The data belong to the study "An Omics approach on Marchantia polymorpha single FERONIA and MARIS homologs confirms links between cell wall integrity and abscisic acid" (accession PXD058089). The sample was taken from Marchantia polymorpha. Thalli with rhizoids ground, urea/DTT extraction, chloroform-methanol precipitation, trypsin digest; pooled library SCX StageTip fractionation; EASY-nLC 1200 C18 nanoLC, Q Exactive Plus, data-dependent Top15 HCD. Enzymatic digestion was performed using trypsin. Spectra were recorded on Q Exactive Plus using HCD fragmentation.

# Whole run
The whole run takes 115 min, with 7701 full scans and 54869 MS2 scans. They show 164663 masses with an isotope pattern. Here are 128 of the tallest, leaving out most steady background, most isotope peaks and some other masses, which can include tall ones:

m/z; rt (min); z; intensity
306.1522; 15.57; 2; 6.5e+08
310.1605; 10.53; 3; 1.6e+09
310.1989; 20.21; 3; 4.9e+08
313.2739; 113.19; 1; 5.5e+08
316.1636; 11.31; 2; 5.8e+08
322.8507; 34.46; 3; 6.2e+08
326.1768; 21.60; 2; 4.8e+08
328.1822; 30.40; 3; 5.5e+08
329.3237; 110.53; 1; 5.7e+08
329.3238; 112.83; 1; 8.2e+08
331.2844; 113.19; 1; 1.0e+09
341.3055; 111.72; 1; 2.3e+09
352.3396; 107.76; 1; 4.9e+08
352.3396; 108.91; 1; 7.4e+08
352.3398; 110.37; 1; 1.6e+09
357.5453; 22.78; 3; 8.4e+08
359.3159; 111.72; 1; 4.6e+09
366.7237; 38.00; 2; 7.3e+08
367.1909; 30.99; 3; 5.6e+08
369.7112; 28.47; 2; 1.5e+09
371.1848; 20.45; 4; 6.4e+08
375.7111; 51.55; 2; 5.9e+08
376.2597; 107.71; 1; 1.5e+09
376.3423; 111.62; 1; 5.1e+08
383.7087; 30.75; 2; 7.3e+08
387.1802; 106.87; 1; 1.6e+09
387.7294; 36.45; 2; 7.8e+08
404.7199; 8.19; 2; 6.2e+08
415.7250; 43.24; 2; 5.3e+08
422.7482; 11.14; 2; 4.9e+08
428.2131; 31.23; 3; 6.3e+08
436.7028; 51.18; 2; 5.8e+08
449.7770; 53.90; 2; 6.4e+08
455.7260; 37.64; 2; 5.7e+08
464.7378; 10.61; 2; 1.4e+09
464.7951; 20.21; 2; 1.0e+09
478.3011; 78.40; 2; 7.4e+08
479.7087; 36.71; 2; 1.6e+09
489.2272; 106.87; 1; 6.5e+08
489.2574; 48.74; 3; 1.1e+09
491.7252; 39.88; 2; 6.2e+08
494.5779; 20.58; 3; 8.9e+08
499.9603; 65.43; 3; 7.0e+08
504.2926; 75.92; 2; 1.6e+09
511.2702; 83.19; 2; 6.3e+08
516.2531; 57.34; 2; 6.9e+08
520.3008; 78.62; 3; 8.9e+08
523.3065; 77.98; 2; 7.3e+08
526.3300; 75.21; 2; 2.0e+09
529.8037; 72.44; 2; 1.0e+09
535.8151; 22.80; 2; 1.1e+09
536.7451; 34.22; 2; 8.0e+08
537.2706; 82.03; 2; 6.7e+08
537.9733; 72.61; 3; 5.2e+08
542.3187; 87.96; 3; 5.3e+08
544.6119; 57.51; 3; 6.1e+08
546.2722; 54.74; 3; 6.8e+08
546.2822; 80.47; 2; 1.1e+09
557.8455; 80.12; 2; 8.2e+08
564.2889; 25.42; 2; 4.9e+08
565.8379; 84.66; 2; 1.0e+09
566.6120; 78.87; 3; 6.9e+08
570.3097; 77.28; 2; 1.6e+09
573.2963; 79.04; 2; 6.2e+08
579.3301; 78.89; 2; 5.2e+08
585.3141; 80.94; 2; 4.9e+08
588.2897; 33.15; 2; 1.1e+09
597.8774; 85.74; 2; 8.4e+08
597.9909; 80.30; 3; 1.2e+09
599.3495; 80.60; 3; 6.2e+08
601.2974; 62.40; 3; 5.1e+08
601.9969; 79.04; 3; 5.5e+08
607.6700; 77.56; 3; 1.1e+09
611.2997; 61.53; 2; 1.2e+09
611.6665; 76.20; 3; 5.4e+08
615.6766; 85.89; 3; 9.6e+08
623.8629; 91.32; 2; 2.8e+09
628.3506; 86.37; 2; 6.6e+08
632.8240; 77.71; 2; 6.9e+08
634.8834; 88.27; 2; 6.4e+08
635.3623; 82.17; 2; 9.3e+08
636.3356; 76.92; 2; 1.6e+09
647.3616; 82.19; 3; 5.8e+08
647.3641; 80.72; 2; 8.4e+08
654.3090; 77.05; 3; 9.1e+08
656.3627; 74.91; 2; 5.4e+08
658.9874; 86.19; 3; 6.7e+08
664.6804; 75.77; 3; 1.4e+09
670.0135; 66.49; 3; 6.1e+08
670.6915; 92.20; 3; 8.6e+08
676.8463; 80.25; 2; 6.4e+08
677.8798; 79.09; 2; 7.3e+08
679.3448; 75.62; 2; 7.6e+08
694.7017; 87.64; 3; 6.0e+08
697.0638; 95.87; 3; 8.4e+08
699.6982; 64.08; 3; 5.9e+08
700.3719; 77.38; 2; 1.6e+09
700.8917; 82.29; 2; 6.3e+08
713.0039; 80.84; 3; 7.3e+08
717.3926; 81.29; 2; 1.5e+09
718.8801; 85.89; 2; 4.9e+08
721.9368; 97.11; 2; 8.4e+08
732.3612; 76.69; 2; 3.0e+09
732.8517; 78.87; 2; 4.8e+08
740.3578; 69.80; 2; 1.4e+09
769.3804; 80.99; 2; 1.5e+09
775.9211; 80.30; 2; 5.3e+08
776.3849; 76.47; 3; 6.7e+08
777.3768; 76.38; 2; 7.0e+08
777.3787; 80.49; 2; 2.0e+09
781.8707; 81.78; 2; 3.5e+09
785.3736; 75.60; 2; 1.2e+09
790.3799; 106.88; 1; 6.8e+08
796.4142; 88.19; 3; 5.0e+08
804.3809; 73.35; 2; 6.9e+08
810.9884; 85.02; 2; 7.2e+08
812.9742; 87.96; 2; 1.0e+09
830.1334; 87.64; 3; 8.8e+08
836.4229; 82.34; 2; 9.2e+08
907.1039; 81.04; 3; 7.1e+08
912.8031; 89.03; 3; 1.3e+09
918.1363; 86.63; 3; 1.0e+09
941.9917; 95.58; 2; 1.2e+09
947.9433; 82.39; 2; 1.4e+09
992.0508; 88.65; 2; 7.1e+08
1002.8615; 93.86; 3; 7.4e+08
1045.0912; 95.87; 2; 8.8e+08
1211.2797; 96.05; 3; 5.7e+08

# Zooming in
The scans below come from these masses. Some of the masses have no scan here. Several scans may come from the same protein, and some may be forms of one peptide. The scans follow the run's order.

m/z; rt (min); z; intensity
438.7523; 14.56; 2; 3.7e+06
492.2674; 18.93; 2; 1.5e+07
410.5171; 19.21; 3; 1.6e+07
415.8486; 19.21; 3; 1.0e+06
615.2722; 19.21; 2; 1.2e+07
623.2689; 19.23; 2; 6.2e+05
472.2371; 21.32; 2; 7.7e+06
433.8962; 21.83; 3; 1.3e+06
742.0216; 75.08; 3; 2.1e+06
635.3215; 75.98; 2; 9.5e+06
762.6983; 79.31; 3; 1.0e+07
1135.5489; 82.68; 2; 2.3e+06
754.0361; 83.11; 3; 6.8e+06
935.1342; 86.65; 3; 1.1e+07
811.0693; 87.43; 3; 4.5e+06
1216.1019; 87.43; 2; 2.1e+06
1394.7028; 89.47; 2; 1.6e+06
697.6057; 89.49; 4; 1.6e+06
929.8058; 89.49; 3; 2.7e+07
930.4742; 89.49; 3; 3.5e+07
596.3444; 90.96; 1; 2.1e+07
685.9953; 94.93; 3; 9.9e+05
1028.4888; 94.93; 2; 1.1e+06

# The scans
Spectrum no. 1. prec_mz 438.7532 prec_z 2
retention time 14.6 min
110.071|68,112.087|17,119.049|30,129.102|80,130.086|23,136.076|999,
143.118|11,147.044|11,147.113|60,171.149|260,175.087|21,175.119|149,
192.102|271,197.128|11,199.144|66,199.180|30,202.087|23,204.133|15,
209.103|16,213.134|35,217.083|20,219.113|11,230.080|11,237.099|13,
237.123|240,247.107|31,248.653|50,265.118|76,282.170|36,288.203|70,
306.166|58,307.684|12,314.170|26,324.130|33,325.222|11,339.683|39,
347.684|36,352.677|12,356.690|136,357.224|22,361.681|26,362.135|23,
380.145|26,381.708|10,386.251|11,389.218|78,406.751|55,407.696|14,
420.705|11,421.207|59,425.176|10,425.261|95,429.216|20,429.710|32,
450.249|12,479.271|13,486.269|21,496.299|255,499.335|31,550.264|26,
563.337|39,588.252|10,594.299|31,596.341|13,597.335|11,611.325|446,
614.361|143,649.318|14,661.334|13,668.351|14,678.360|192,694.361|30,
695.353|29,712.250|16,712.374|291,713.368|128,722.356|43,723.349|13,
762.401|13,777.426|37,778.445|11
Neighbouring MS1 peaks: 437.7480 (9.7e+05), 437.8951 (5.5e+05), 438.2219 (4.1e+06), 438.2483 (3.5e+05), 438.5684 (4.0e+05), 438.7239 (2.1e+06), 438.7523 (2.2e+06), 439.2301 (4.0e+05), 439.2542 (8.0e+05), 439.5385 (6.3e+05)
Labelled peaks: imm. R-NH3 112.087, y1-H2O 129.102, y1-NH3 130.086, y1 147.113, a2 171.149, b2 199.144, y4²⁺ 282.170, y5-CH4SO²⁺ 307.684, b3 314.170, y5²⁺ 339.683, b6-H2O²⁺ 356.690, y3-CH4SO 386.251, y6²⁺ 389.218, precursor-CH4SO²⁺ 406.751, y3 450.249, y4-CH4SO 499.335, y4 563.337, y5-CH4SO 614.361, y5-NH3 661.334, y5 678.360, b6-H2O 712.374, b6-NH3 713.368, y6 777.426
Suggested sequence: VVDIM[+15.9949]RK
Confidence in the match: almost certain, 98%
Likely also present: YTDAHLR (2+, m/z 438.22): y1 175.119, b2 265.118, y2 288.203, b3 380.145, y3 425.261, y4 496.299, y5 611.325

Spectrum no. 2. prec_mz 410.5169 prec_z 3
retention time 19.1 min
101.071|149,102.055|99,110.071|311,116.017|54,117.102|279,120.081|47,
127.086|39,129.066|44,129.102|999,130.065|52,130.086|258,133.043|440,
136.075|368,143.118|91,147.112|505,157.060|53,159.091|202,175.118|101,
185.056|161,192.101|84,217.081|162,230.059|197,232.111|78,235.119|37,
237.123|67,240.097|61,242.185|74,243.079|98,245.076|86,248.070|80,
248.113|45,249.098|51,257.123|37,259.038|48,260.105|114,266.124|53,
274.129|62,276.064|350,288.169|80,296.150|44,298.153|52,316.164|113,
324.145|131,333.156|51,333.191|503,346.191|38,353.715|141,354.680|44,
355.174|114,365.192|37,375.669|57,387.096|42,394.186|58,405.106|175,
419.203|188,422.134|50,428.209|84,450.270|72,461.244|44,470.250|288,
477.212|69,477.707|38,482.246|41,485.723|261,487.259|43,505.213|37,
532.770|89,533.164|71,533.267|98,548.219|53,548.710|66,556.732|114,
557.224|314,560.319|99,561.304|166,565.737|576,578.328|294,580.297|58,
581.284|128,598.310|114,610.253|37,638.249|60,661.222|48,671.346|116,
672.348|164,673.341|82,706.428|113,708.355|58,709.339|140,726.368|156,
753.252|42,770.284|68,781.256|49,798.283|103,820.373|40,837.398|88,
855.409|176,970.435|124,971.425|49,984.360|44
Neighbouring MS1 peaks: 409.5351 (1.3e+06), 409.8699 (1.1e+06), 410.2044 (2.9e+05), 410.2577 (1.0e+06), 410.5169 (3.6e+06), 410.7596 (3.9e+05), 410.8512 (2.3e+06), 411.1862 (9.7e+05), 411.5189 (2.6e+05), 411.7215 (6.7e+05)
Labelled peaks: imm. Q 101.071, imm. E 102.055, imm. H 110.071, y1-H2O 129.102, y1-NH3 130.086, imm. C(cam) 133.043, y1 147.112, imm. W 159.091, a2 232.111, b2 260.105, y2-NH3 316.164, y2 333.191, y5-NH3²⁺ 355.174, int(C[+57.0215]DE-H2O) 387.096, int(QQH) 394.186, int(C[+57.0215]DE) 405.106, y6-H2O²⁺ 419.203, y6²⁺ 428.209, y3 470.250, y7-NH3²⁺ 477.212, y7²⁺ 485.723, int(C[+57.0215]DEQ) 533.164, y8-H2O²⁺ 556.732, y8-NH3²⁺ 557.224, y8²⁺ 565.737, y4-H2O 580.297, y4-NH3 581.284, y4 598.310, y5-NH3 709.339, y5 726.368, y6-H2O 837.398, y6 855.409, y7 970.435
Suggested sequence: VC[+57.0215]DEQQHWK
Confidence in the match: almost certain, 99%

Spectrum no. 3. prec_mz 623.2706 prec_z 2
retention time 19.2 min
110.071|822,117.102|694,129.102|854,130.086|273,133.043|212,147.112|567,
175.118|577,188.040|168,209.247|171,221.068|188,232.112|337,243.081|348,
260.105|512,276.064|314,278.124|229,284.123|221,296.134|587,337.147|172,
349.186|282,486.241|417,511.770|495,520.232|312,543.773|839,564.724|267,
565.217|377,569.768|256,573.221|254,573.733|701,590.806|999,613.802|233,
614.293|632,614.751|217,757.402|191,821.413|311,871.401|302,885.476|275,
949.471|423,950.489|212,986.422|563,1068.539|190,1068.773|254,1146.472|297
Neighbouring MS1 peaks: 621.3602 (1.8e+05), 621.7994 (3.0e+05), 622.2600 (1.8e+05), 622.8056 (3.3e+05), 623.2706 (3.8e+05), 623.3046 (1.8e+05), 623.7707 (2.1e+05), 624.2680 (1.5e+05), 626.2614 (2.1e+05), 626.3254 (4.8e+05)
Relative to scan 2, the neutral mass is about 16.00 Da heavier. Recurring here: scan 2's b2 and y1. Shifted by that mass, divided by the ion's charge: that scan's y2 to 349.186, y3 to 486.241, y6 to 871.401, y7 to 986.422, y8²⁺ to 573.733.
Labelled peaks: imm. H 110.071, y1-H2O 129.102, y1-NH3 130.086, imm. C(cam) 133.043, y1 147.112, a2 232.112, b2 260.105, y2 349.186, y3 486.241, y8-H2O²⁺ 564.724, y8-NH3²⁺ 565.217, y8²⁺ 573.733, precursor-NH3²⁺ 614.751, y6 871.401, y7 986.422
Suggested sequence: VC[+57.0215]DEQQHW[+15.9949]K
Confidence in the match: more likely than not, 75%

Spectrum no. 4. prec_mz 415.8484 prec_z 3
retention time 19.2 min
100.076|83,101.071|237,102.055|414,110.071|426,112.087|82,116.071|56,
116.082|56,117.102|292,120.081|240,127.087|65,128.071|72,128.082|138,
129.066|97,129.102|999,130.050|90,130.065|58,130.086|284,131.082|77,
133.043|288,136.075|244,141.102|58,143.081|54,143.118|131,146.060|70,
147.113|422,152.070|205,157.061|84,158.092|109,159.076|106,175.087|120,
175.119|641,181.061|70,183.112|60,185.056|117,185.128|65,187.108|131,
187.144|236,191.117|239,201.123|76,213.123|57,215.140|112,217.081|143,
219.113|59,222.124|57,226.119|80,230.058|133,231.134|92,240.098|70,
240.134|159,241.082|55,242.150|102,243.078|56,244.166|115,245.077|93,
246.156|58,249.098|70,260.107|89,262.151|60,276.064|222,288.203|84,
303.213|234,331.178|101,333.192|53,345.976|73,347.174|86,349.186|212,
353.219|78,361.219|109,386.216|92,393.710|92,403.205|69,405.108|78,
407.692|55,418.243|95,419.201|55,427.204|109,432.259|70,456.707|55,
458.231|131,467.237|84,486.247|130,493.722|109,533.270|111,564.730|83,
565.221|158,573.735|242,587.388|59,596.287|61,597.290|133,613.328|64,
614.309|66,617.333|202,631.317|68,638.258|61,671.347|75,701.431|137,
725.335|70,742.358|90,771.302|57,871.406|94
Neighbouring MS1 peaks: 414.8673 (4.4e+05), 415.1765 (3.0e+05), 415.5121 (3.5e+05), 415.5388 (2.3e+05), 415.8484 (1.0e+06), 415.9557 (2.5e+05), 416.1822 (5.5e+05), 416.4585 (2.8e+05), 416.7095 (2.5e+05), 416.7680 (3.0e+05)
Compared with scan 2, the neutral mass is about 15.99 Da heavier. The peaks in common include that scan's b2 and y1. Shifted by that mass: scan 2's y2 to 349.186, y3 to 486.247, y4 to 614.309, y5 to 742.358, y6 to 871.406.
Labelled peaks: imm. Q 101.071, imm. E 102.055, imm. H 110.071, y1-H2O 129.102, y1-NH3 130.086, imm. C(cam) 133.043, y1 147.113, b2 260.107, y2-H2O 331.178, y2 349.186, y6-H2O²⁺ 427.204, y3 486.247, y7²⁺ 493.722, y8-H2O²⁺ 564.730, y8-NH3²⁺ 565.221, y8²⁺ 573.735, y4 614.309, y5-NH3 725.335, y5 742.358, y6 871.406
Suggested sequence: VC[+57.0215]DEQQHW[+15.9949]K
Confidence in the match: more likely than not, 70%

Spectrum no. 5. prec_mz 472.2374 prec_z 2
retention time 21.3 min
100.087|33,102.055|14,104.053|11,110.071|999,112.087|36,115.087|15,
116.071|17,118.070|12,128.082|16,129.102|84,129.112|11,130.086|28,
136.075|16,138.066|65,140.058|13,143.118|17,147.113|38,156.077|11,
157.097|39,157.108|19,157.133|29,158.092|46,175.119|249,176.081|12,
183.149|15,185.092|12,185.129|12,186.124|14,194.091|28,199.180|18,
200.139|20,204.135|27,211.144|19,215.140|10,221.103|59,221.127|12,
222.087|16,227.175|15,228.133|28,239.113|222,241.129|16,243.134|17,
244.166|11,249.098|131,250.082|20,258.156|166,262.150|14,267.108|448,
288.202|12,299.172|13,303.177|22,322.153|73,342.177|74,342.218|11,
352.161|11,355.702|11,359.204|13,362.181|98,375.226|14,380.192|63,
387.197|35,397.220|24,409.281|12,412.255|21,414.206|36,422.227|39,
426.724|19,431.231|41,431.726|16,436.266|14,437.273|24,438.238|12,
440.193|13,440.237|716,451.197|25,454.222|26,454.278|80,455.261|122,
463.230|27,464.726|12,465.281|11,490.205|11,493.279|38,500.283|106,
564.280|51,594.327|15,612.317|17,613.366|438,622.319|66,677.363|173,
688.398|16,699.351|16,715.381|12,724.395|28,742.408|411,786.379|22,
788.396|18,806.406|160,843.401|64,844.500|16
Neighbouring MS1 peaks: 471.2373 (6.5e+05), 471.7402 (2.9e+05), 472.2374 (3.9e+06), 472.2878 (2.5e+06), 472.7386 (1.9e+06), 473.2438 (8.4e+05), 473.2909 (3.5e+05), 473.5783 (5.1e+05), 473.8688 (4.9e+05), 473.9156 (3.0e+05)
Labelled peaks: imm. E 102.055, imm. M 104.053, imm. H 110.071, imm. R-NH3 112.087, imm. R 129.112, y1-H2O 157.108, y1-NH3 158.092, y1 175.119, int(LL-CO) 199.180, int(EL-CO) 215.140, int(LL) 227.175, a2 239.113, int(EL) 243.134, b2-H2O 249.098, y2-CH4SO 258.156, b2 267.108, y2 322.153, b3-H2O 362.181, b3 380.192, y3-CH4SO 387.197, precursor-CH4SO²⁺ 440.237, y3 451.197, precursor-H2O²⁺ 463.230, a4 465.281, b4 493.279, y4-CH4SO 500.283, y4 564.280, a5 594.327, y5-CH4SO 613.366, b5 622.319, y5 677.363, y6-CH4SO 742.408, y6-H2O 788.396, y6 806.406
Suggested sequence: HELLEM[+15.9949]R
Confidence in the match: almost certain, 99%

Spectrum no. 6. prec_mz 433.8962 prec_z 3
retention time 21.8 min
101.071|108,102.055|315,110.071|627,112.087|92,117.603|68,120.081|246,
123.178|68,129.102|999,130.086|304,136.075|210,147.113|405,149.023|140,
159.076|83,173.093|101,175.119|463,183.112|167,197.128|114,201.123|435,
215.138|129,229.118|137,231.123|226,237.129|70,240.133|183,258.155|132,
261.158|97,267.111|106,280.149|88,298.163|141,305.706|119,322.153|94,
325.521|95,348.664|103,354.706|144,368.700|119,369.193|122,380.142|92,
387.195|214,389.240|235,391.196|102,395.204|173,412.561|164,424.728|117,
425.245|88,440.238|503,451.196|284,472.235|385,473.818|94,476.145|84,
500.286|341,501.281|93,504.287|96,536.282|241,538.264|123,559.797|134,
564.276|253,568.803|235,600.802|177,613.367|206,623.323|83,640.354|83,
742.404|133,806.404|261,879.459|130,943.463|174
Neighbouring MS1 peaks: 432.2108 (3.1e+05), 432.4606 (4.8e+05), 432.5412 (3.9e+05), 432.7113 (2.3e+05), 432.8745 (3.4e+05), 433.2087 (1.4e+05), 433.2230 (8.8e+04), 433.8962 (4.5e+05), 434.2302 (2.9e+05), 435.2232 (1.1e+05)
Compared with scan 5, the neutral mass is about 356.21 Da heavier. The peaks in common include scan 5's y1, y2, y3, y4 and y6.
Labelled peaks: imm. E 102.055, imm. H 110.071, imm. R-NH3 112.087, y1 175.119, a2 201.123, b2 229.118, y2-CH4SO 258.155, y2 322.153, b6²⁺ 368.700, y3-CH4SO 387.195, int(EKH) 395.204, precursor-CH4SO³⁺ 412.561, b7²⁺ 425.245, y7-CH4SO²⁺ 440.238, y3 451.196, y7²⁺ 472.235, y8-CH4SO²⁺ 504.287, y8²⁺ 536.282, y4 564.276, y9-CH4SO²⁺ 568.803, y9²⁺ 600.802, y5-CH4SO 613.367, y6-CH4SO 742.404, y6 806.404, y7-CH4SO 879.459, y7 943.463
Suggested sequence: VEKHELLEM[+15.9949]R
Confidence in the match: almost certain, 99%

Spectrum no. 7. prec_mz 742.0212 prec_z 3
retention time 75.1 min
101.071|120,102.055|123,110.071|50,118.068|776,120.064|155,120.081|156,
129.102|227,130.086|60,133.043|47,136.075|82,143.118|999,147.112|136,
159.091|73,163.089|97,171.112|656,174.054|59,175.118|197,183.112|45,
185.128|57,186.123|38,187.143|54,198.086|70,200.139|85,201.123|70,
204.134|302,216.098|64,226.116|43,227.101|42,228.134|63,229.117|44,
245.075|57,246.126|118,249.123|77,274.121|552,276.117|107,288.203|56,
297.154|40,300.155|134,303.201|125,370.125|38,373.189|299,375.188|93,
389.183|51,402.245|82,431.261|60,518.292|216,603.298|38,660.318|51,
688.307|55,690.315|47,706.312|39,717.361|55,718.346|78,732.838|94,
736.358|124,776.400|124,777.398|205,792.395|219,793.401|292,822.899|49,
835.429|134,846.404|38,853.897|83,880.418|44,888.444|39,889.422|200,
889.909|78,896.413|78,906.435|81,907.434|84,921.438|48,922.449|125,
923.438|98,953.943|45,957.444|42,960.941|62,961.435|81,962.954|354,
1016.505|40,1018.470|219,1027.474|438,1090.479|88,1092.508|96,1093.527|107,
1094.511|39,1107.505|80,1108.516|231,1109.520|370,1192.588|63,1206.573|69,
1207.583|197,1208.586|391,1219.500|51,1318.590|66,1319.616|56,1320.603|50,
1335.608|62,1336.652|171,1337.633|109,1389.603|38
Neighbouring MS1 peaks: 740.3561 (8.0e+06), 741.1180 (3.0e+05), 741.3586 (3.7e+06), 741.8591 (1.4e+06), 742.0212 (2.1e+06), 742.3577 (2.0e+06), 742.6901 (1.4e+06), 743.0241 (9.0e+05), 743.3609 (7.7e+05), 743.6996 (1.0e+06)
Labelled peaks: imm. Q 101.071, imm. E 102.055, imm. F 120.081, y1-H2O 129.102, y1-NH3 130.086, a2 143.118, y1 147.112, imm. W 159.091, b2 171.112, y2-H2O 186.123, y2 204.134, b3 300.155, y3 303.201, y4 431.261, y5 518.292, y6-H2O 718.346, y6 736.358, y7 835.429, y15-H2O²⁺ 880.418, y15²⁺ 889.422, y16-H2O²⁺ 953.943, b16²⁺ 961.435, y16²⁺ 962.954, b9 1016.505, y17-H2O²⁺ 1018.470, y17²⁺ 1027.474
Suggested sequence: AVEFANRVEEDEVW[+31.9898]SQVGK
Confidence in the match: highly likely, 90%

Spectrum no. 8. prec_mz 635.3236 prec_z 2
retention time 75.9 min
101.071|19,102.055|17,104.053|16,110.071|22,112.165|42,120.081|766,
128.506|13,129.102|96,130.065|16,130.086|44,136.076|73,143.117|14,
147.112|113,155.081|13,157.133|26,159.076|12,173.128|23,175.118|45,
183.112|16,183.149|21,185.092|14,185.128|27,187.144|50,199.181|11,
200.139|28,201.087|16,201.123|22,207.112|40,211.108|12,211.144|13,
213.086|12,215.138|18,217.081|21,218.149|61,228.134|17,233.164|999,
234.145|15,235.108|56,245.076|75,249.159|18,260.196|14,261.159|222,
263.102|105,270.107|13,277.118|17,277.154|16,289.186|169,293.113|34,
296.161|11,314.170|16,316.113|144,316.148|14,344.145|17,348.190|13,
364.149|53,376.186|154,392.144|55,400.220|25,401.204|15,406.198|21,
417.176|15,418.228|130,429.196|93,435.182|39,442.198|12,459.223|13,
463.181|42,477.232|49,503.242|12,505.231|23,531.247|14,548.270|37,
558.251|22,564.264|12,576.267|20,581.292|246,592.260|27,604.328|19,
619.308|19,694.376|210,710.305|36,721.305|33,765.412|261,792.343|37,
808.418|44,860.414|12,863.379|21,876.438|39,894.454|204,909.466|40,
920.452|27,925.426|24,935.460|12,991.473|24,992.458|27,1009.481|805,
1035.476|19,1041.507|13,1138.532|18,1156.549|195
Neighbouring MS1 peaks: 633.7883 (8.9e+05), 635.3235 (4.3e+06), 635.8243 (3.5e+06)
Labelled peaks: imm. E 102.055, imm. F 120.081, y1-H2O 129.102, y1-NH3 130.086, imm. Y 136.076, y1 147.112, int(AL-CO) 157.133, int(AL) 185.128, y2-H2O 200.139, int(EA) 201.087, y2-NH3 201.123, int(DE-CO) 217.081, y2 218.149, a2 233.164, int(FD-CO) 235.108, int(DE) 245.076, int(LY-CO) 249.159, b2 261.159, int(FD) 263.102, int(LY) 277.154, y3 289.186, int(YE) 293.113, int(EAL-H2O) 296.161, int(EAL) 314.170, int(DEA) 316.113, a3 348.190, int(YEA) 364.149, b3 376.186, int(FDE) 392.144, y4-H2O 400.220, y4-NH3 401.204, int(LYE) 406.198, y4 418.228, int(DEAL) 429.196, int(FDEA) 463.181, a4 477.232, b4 505.231, a5 548.270, b5-H2O 558.251, y5-NH3 564.264, b5 576.267, y5 581.292, y6 694.376, y7 765.412, y8-H2O 876.438, y8 894.454, y9-H2O 991.473, y9-NH3 992.458, y9 1009.481, y10-H2O 1138.532, y10 1156.549
Suggested sequence: LFDEALYEAAK
Confidence in the match: almost certain, 99%

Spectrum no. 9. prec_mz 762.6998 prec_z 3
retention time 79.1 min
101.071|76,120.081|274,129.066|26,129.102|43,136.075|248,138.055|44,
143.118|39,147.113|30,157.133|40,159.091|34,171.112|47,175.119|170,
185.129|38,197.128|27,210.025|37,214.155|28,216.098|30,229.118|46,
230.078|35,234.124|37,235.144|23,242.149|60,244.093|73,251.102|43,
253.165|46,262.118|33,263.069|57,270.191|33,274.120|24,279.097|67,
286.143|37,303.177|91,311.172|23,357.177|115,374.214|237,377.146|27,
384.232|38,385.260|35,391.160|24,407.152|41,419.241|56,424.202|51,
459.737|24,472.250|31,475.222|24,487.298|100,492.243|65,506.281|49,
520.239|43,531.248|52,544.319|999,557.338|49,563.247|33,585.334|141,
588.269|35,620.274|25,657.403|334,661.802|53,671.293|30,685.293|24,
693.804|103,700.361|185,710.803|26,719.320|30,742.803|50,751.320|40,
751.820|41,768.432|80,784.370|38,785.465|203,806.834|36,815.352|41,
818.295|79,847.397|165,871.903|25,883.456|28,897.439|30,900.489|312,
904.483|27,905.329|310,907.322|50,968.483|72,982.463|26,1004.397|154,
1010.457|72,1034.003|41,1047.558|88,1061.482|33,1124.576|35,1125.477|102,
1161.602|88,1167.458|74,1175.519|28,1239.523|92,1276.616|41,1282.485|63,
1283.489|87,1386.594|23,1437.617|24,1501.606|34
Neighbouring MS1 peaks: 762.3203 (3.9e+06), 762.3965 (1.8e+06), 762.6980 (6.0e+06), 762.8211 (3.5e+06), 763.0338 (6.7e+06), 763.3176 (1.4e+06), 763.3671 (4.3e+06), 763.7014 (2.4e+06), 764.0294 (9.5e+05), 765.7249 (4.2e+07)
Labelled peaks: imm. Q 101.071, imm. F 120.081, imm. Y 136.075, int(IG-CO) 143.118, int(LA-CO) 157.133, int(IG) 171.112, y1 175.119, int(LA) 185.129, int(QI-CO) 214.155, int(DQ-CO) 216.098, int(ID) 229.118, int(DN) 230.078, int(NF-CO) 234.124, int(QI) 242.149, int(DQ) 244.093, int(YD-CO) 251.102, b2-NH3 253.165, int(NF) 262.118, int(DM[+15.9949]) 263.069, b2 270.191, int(YD) 279.097, y2 303.177, int(DQI) 357.177, y3 374.214, int(DNF) 377.146, int(FDQ) 391.160, b7²⁺ 424.202, b4 472.250, y4 487.298, y5 544.319, a5 557.338, b9²⁺ 563.247, b5 585.334, b10²⁺ 620.274, y6 657.403, b11-NH3²⁺ 685.293, b11²⁺ 693.804, b6 700.361, b12-NH3²⁺ 742.803, b12²⁺ 751.320, b12²⁺ isotope 751.820, y7-NH3 768.432, y7 785.465, b13-NH3²⁺ 806.834, b13²⁺ 815.352, b7 847.397, y8-NH3 883.456, y8 900.489, a8 982.463, b8 1010.457, y9 1047.558, b9-CH4SO 1061.482, b9 1125.477, y10 1161.602, b10 1239.523, y11 1276.616, b11 1386.594, b12-CH4SO 1437.617, b12 1501.606
Suggested sequence: LRDSIDM[+15.9949]YDNFDQIGLAQR
Confidence in the match: almost certain, 99%

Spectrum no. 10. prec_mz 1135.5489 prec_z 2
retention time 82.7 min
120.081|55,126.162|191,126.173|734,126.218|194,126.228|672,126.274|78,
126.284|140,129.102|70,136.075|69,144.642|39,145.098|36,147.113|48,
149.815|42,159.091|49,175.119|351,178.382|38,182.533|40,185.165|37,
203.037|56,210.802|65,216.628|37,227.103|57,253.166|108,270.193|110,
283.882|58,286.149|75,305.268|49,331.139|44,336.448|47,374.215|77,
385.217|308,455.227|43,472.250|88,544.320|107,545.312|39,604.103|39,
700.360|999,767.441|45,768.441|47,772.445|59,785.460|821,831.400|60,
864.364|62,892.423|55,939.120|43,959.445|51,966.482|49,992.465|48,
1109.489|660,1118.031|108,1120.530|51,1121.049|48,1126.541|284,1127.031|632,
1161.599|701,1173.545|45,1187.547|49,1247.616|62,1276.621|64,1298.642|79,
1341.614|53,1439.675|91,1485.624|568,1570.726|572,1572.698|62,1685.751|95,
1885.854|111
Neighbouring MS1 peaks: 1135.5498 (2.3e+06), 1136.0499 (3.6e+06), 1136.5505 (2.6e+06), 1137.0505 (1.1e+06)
Compared with scan 9, this peptide measures about 15.99 Da lighter. Shared peaks include scan 9's b4, b6, y1, y3, y5, y7, y10 and y11. Shifted by that mass: that scan's b7 to 831.400, b9 to 1109.489, b12 to 1485.624.
Labelled peaks: imm. F 120.081, imm. Y 136.075, y1 175.119, b2-NH3 253.166, b2 270.193, y2-NH3 286.149, y3 374.215, b3 385.217, b4-NH3 455.227, b4 472.250, y5 544.320, b6 700.360, y7-NH3 768.441, y7 785.460, b7 831.400, b9 1109.489, precursor-H2O²⁺ 1126.541, precursor-NH3²⁺ 1127.031, y10 1161.599, y11 1276.621, y12 1439.675, b12 1485.624, y13 1570.726, y14 1685.751, y16 1885.854
Suggested sequence: LRDSIDMYDNFDQIGLAQR
Confidence in the match: almost certain, 99%

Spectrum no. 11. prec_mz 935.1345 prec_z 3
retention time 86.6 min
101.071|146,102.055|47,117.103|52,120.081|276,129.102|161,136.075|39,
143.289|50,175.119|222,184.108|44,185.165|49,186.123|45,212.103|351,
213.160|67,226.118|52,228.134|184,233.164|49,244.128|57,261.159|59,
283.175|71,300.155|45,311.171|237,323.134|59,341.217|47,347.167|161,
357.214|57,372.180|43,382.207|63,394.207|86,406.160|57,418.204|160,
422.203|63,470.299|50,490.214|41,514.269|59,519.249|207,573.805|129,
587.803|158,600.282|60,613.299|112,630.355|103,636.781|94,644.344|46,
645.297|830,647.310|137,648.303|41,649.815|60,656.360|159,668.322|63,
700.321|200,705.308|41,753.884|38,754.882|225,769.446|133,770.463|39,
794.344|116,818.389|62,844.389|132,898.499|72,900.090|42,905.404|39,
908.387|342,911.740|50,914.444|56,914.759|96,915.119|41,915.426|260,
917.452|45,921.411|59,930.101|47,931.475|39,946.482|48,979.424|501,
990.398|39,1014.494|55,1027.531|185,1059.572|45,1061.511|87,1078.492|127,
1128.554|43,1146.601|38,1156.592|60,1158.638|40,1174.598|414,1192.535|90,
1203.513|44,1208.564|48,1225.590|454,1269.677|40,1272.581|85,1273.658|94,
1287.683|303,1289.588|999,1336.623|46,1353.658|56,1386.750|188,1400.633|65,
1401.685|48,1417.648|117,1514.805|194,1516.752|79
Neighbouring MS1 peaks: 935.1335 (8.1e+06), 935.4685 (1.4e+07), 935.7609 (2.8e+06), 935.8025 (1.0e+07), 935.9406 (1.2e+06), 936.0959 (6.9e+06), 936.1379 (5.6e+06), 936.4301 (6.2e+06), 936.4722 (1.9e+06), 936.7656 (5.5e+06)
Labelled peaks: imm. Q 101.071, imm. E 102.055, imm. F 120.081, y1 175.119, int(PN-CO) 184.108, int(IV-CO) 185.165, int(PN) 212.103, int(IV) 213.160, int(QP) 226.118, int(VQ) 228.134, int(FI-CO) 233.164, int(DK) 244.128, int(FI) 261.159, int(LGE) 300.155, int(PNV) 311.171, int(IVQ) 341.217, y3 347.167, b3 357.214, int(PNVA) 382.207, int(EEF) 406.160, y4 418.204, b4 470.299, y9²⁺ 490.214, b9²⁺ 514.269, y5 519.249, b10²⁺ 587.803, y12-CH4SO²⁺ 613.299, y12-NH3²⁺ 636.781, b11²⁺ 644.344, y12²⁺ 645.297, y6 647.310, b6 656.360, y13-H2O²⁺ 700.321, b7 769.446, y7 794.344, y8-CH4SO 844.389, y8 908.387, y9-CH4SO 915.426, y9 979.424, y10-CH4SO 1014.494, b9 1027.531, y10 1078.492, a10 1146.601, b10-H2O 1156.592, b10 1174.598, y11 1192.535, y12-CH4SO 1225.590, b11-H2O 1269.677, b11 1287.683, y12 1289.588, y13-CH4SO 1353.658, b12 1386.750, y13 1417.648, b13 1514.805
Suggested sequence: IDKLGEIEEFIVQPNVANM[+15.9949]QTAGDR
Confidence in the match: almost certain, 99%

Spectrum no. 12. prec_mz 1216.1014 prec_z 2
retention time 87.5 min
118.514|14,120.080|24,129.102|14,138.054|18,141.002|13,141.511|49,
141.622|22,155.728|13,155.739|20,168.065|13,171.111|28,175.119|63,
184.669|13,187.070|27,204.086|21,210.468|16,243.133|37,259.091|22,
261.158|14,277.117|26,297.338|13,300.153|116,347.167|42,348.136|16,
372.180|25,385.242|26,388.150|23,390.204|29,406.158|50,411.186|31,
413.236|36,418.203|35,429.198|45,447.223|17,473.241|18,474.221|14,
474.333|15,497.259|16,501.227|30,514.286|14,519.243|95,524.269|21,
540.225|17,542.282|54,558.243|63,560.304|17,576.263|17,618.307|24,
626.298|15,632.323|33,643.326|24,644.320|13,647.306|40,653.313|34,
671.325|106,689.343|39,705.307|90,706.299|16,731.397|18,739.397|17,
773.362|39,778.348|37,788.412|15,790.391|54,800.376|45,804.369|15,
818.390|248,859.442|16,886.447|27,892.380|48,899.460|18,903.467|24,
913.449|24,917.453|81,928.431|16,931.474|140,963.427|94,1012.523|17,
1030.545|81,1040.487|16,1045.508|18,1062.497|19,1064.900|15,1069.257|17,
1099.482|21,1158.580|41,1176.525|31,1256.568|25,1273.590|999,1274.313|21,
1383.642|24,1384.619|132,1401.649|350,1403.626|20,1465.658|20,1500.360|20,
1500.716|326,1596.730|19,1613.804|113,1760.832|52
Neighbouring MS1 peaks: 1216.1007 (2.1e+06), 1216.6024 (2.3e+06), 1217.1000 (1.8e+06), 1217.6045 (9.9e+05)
Against scan 11, the neutral mass is about 372.19 Da lighter. Shared peaks include scan 11's y1, y3, y4, y5 and y6.
Labelled peaks: imm. F 120.080, b2 171.111, y1 175.119, int(GE) 187.070, int(EI) 243.133, int(EE) 259.091, int(FI) 261.158, int(EF) 277.117, b3 300.153, y3 347.167, a4 385.242, int(EEF-H2O) 388.150, int(EEF) 406.158, b4 413.236, y4 418.203, int(GEIE) 429.198, a5 514.286, y5 519.243, b5-H2O 524.269, b5 542.282, a6 643.326, y6 647.306, b6-H2O 653.313, b6 671.325, y7 778.348, a7 790.391, b7-H2O 800.376, b7 818.390, y8 892.380, b8-H2O 913.449, b8 931.474, y9 963.427, b9-H2O 1012.523, b9 1030.545, y10 1062.497, y11 1176.525, y12-NH3 1256.568, y12 1273.590, y13-H2O 1383.642, y13-NH3 1384.619, y13 1401.649, y14 1500.716, y15 1613.804
Suggested sequence: LGEIEEFIVQPNVANMQTAGDR
Confidence in the match: almost certain, 99%

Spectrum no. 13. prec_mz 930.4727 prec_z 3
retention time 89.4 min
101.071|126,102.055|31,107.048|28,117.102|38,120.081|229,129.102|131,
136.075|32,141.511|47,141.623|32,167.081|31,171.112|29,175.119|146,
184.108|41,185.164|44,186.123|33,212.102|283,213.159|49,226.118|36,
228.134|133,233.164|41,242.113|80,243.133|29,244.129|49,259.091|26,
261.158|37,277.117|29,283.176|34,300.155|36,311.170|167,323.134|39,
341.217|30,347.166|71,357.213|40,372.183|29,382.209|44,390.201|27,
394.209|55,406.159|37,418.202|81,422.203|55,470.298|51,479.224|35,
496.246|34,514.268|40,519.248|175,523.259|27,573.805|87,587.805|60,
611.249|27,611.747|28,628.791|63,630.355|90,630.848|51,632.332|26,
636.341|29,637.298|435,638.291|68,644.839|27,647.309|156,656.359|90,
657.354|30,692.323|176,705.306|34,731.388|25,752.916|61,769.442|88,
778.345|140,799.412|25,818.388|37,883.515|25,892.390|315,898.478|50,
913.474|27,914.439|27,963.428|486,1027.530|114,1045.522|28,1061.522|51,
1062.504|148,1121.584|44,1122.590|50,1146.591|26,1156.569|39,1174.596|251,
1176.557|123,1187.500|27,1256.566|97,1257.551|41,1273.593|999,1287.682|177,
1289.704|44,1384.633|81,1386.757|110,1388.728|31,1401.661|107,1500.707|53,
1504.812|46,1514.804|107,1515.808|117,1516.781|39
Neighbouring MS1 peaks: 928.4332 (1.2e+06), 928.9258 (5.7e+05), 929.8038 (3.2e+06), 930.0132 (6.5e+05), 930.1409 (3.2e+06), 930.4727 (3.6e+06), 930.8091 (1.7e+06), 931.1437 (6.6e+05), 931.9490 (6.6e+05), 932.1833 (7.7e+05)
Labelled peaks: imm. Q 101.071, imm. E 102.055, imm. F 120.081, int(LG) 171.112, y1 175.119, int(PN-CO) 184.108, int(IV-CO) 185.164, int(PN) 212.102, int(IV) 213.159, int(QP) 226.118, int(VQ) 228.134, int(FI-CO) 233.164, int(EI) 243.133, int(DK) 244.129, int(EE) 259.091, int(FI) 261.158, int(EF) 277.117, int(LGE) 300.155, int(PNV) 311.170, int(IVQ) 341.217, y3 347.166, b3 357.213, int(PNVA) 382.209, int(EFI) 390.201, int(EEF) 406.159, y4 418.202, b4 470.298, b9²⁺ 514.268, y5 519.248, b10²⁺ 587.805, y12-NH3²⁺ 628.791, y12²⁺ 637.298, y6 647.309, b6 656.359, y13-H2O²⁺ 692.323, b7 769.442, y7 778.345, y8 892.390, b8 898.478, y9 963.428, b9 1027.530, y10 1062.504, b10-H2O 1156.569, b10 1174.596, y12-NH3 1256.566, y12 1273.593, b11 1287.682, y13-NH3 1384.633, b12 1386.757, y13 1401.661, y14 1500.707, b13 1514.804, b13 isotope 1515.808
Suggested sequence: IDKLGEIEEFIVQPNVANMQTAGDR with an M+2 precursor
Confidence in the match: almost certain, 99%

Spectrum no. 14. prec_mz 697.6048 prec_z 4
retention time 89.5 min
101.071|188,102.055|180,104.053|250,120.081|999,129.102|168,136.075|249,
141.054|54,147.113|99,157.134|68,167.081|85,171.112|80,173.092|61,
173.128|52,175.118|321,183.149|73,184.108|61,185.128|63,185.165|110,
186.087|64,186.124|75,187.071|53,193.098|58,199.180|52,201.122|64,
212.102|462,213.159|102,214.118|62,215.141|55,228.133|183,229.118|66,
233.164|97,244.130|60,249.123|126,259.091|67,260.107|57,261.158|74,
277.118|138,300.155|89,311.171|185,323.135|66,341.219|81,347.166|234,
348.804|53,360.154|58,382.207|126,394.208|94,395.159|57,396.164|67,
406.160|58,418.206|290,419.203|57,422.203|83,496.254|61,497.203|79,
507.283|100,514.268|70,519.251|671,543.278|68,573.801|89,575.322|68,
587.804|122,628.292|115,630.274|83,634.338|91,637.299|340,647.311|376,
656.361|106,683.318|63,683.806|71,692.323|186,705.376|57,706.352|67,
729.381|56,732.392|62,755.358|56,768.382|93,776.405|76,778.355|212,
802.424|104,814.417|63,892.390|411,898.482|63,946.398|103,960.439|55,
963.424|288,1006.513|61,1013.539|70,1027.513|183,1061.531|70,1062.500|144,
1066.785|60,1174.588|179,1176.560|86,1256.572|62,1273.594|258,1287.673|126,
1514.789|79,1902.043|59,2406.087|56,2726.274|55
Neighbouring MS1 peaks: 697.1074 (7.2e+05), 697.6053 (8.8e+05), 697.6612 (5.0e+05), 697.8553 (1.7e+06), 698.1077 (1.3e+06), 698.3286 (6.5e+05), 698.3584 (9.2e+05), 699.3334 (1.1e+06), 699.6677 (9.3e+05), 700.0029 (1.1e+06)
Against scan 11, this peptide measures about 15.99 Da lighter. The peaks in common include scan 11's b10²⁺, b11, b13, y1, y3, y4, y5 and y6. Moved by the same mass: scan 11's y7 to 778.355, y8 to 892.390, y9 to 963.424, y10 to 1062.500, y11 to 1176.560.
Labelled peaks: imm. Q 101.071, imm. E 102.055, imm. M 104.053, imm. F 120.081, int(LG) 171.112, int(TA) 173.092, y1 175.118, int(PN-CO) 184.108, int(IV-CO) 185.165, int(AN) 186.087, int(NV-CO) 186.124, int(GE) 187.071, a2 201.122, int(PN) 212.102, int(IV) 213.159, int(NV) 214.118, int(VQ) 228.133, b2 229.118, int(FI-CO) 233.164, int(DK) 244.130, int(EF-CO) 249.123, int(EE) 259.091, int(MQ) 260.107, int(FI) 261.158, int(EF) 277.118, int(LGE) 300.155, int(PNV) 311.171, int(IVQ) 341.219, y3 347.166, int(PNVA) 382.207, int(EEF) 406.160, y4 418.206, int(PNVAN) 496.254, b9²⁺ 514.268, y5 519.251, b10²⁺ 587.804, y12-H2O²⁺ 628.292, y6-NH3 630.274, y12²⁺ 637.299, y6 647.311, b6 656.361, y13-H2O²⁺ 692.323, y7 778.355, y8 892.390, b8 898.482, y9-NH3 946.398, y9 963.424, b9 1027.513, y10 1062.500, b10 1174.588, y11 1176.560, y12-NH3 1256.572, y12 1273.594, b11 1287.673, b13 1514.789
Suggested sequence: IDKLGEIEEFIVQPNVANMQTAGDR
Confidence in the match: almost certain, 99%

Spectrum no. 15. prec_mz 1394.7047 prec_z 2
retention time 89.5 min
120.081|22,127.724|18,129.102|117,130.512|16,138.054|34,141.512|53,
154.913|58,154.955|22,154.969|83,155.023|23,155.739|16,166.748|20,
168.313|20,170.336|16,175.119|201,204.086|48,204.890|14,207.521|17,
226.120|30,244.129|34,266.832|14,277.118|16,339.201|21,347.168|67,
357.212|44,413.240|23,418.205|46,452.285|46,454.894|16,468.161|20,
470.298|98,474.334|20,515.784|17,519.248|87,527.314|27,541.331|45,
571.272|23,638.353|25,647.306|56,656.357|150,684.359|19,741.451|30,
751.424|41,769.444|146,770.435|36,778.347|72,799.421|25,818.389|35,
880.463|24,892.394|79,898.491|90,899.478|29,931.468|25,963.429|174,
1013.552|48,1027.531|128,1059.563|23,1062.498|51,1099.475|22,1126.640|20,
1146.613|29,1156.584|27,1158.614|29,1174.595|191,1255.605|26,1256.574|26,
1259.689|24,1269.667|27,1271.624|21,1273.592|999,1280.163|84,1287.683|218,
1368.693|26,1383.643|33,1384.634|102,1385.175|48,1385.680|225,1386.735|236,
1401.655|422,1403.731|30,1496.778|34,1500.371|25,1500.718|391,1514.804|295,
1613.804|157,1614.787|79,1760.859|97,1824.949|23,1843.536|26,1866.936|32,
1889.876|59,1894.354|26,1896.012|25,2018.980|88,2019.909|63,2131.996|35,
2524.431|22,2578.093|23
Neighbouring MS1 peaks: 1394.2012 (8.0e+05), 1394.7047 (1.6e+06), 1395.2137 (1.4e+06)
Labelled peaks: imm. F 120.081, y1 175.119, int(QP) 226.120, int(DK) 244.129, int(EF) 277.118, b3-H2O 339.201, y3 347.168, b3 357.212, int(LGEI) 413.240, y4 418.205, b4-H2O 452.285, b4 470.298, y5 519.248, b5 527.314, b6-H2O 638.353, y6 647.306, b6 656.357, a7 741.451, b7-H2O 751.424, b7 769.444, y7 778.347, b8-H2O 880.463, y8 892.394, b8 898.491, y9 963.429, b9 1027.531, y10 1062.498, b10-H2O 1156.584, b10 1174.595, y12-NH3 1256.574, a11 1259.689, b11-H2O 1269.667, y23-NH3²⁺ 1271.624, y12 1273.592, y23²⁺ 1280.163, b11 1287.683, y13-H2O 1383.643, y13-NH3 1384.634, precursor-H2O²⁺ 1385.175, precursor-NH3²⁺ 1385.680, b12 1386.735, y13 1401.655, b13-H2O 1496.778, y14 1500.718, b13 1514.804, y15 1613.804, y16 1760.859, b16 1824.949, b17 1896.012, y18 2018.980
Suggested sequence: IDKLGEIEEFIVQPNVANMQTAGDR with an M+1 precursor
Confidence in the match: almost certain, 99%

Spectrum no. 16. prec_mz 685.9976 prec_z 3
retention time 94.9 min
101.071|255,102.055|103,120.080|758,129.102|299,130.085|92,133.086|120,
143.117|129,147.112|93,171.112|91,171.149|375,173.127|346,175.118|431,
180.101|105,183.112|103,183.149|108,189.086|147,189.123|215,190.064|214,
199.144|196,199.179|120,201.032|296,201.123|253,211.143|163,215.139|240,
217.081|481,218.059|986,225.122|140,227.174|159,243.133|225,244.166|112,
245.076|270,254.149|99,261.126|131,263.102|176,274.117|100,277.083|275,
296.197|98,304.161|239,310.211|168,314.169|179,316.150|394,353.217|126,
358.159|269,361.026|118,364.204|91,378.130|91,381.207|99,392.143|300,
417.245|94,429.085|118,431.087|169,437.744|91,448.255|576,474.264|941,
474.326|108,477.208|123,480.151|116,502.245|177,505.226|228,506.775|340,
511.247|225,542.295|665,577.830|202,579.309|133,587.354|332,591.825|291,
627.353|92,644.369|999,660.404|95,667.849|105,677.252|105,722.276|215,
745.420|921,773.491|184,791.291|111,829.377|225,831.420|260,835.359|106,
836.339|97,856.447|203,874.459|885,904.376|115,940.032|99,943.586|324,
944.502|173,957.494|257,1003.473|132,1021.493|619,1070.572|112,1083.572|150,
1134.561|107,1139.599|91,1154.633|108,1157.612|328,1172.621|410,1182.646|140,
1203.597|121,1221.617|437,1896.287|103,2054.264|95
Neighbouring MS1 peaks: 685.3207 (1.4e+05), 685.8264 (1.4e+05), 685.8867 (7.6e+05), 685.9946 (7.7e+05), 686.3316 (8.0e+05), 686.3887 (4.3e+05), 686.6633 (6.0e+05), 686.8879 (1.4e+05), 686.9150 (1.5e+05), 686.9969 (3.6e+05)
Labelled peaks: imm. E 102.055, imm. F 120.080, int(GL-CO) 143.117, int(GL) 171.112, int(IS-CO) 173.127, y1 175.118, int(IS-H2O) 183.112, a2 190.064, int(LI-CO) 199.179, int(IS) 201.123, int(EL-CO) 215.139, int(DE-CO) 217.081, b2 218.059, int(EL-H2O) 225.122, int(LI) 227.174, int(EL) 243.133, int(DE) 245.076, int(LM[+15.9949]) 261.126, int(FD) 263.102, int(M[+15.9949]E) 277.083, y2 304.161, int(DEL) 358.159, y7-H2O²⁺ 364.204, int(M[+15.9949]ET) 378.130, int(FDE) 392.143, y3 417.245, y4 474.264, b4 480.151, y9-H2O²⁺ 502.245, int(FDEL) 505.226, y9²⁺ 511.247, y5 587.354, y6-NH3 627.353, y6 644.369, y12²⁺ 667.849, b6 722.276, y7 745.420, b7 835.359, y8-H2O 856.447, y8 874.459, b8-H2O 904.376, y9-CH4SO 957.494, y9-H2O 1003.473, y9 1021.493, y10-CH4SO 1070.572, y10 1134.561, y11-CH4SO 1157.612, y11-H2O 1203.597, y11 1221.617
Suggested sequence: GC[+57.0215]FDELISLM[+15.9949]ETGLGLER
Confidence in the match: almost certain, 99%

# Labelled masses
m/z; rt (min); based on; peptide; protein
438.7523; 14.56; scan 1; VVDIM[+15.9949]RK; Clathrin heavy chain (A0A176VTJ1)
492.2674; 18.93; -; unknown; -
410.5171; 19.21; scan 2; VC[+57.0215]DEQQHWK; Clathrin heavy chain (A0A176VTJ1)
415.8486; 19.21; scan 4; VC[+57.0215]DEQQHW[+15.9949]K (uncertain); Clathrin heavy chain (A0A176VTJ1), if the peptide is right
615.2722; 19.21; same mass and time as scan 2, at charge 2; VC[+57.0215]DEQQHWK; Clathrin heavy chain (A0A176VTJ1)
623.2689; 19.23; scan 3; VC[+57.0215]DEQQHW[+15.9949]K (uncertain); Clathrin heavy chain (A0A176VTJ1), if the peptide is right
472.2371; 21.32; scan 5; HELLEM[+15.9949]R; Clathrin heavy chain (A0A176VTJ1)
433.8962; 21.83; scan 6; VEKHELLEM[+15.9949]R; Clathrin heavy chain (A0A176VTJ1)
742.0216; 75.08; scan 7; AVEFANRVEEDEVW[+31.9898]SQVGK; Clathrin heavy chain (A0A176VTJ1)
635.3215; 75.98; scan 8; LFDEALYEAAK; Clathrin heavy chain (A0A176VTJ1)
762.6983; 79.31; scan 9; LRDSIDM[+15.9949]YDNFDQIGLAQR; Clathrin heavy chain (A0A176VTJ1)
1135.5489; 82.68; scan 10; LRDSIDMYDNFDQIGLAQR; Clathrin heavy chain (A0A176VTJ1)
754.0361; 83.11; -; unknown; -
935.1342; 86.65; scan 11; IDKLGEIEEFIVQPNVANM[+15.9949]QTAGDR; Clathrin heavy chain (A0A176VTJ1)
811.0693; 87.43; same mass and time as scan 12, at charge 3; LGEIEEFIVQPNVANMQTAGDR; Clathrin heavy chain (A0A176VTJ1)
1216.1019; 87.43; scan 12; LGEIEEFIVQPNVANMQTAGDR; Clathrin heavy chain (A0A176VTJ1)
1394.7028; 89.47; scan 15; IDKLGEIEEFIVQPNVANMQTAGDR with an M+1 precursor; Clathrin heavy chain (A0A176VTJ1)
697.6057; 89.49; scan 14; IDKLGEIEEFIVQPNVANMQTAGDR; Clathrin heavy chain (A0A176VTJ1)
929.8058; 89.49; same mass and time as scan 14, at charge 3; IDKLGEIEEFIVQPNVANMQTAGDR; Clathrin heavy chain (A0A176VTJ1)
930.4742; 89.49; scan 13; IDKLGEIEEFIVQPNVANMQTAGDR with an M+2 precursor; Clathrin heavy chain (A0A176VTJ1)
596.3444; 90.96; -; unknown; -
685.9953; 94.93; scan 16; GC[+57.0215]FDELISLM[+15.9949]ETGLGLER; Clathrin heavy chain (A0A176VTJ1)
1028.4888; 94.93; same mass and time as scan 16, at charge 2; GC[+57.0215]FDELISLM[+15.9949]ETGLGLER; Clathrin heavy chain (A0A176VTJ1)

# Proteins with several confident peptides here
- Scans 1, 2, 5, 6, 7, 8, 9, 10, 11, 12, 13, 14, 15 and 16: 10 peptides of Clathrin heavy chain (AXG93_2402s1260, A0A176VTJ1). These scans cover residues 1109-1127, 1194-1229, 1308-1325, 1365-1373, 1449-1455 and 1494-1522 of its 1702 residues. Scans 3 and 4 may belong here too.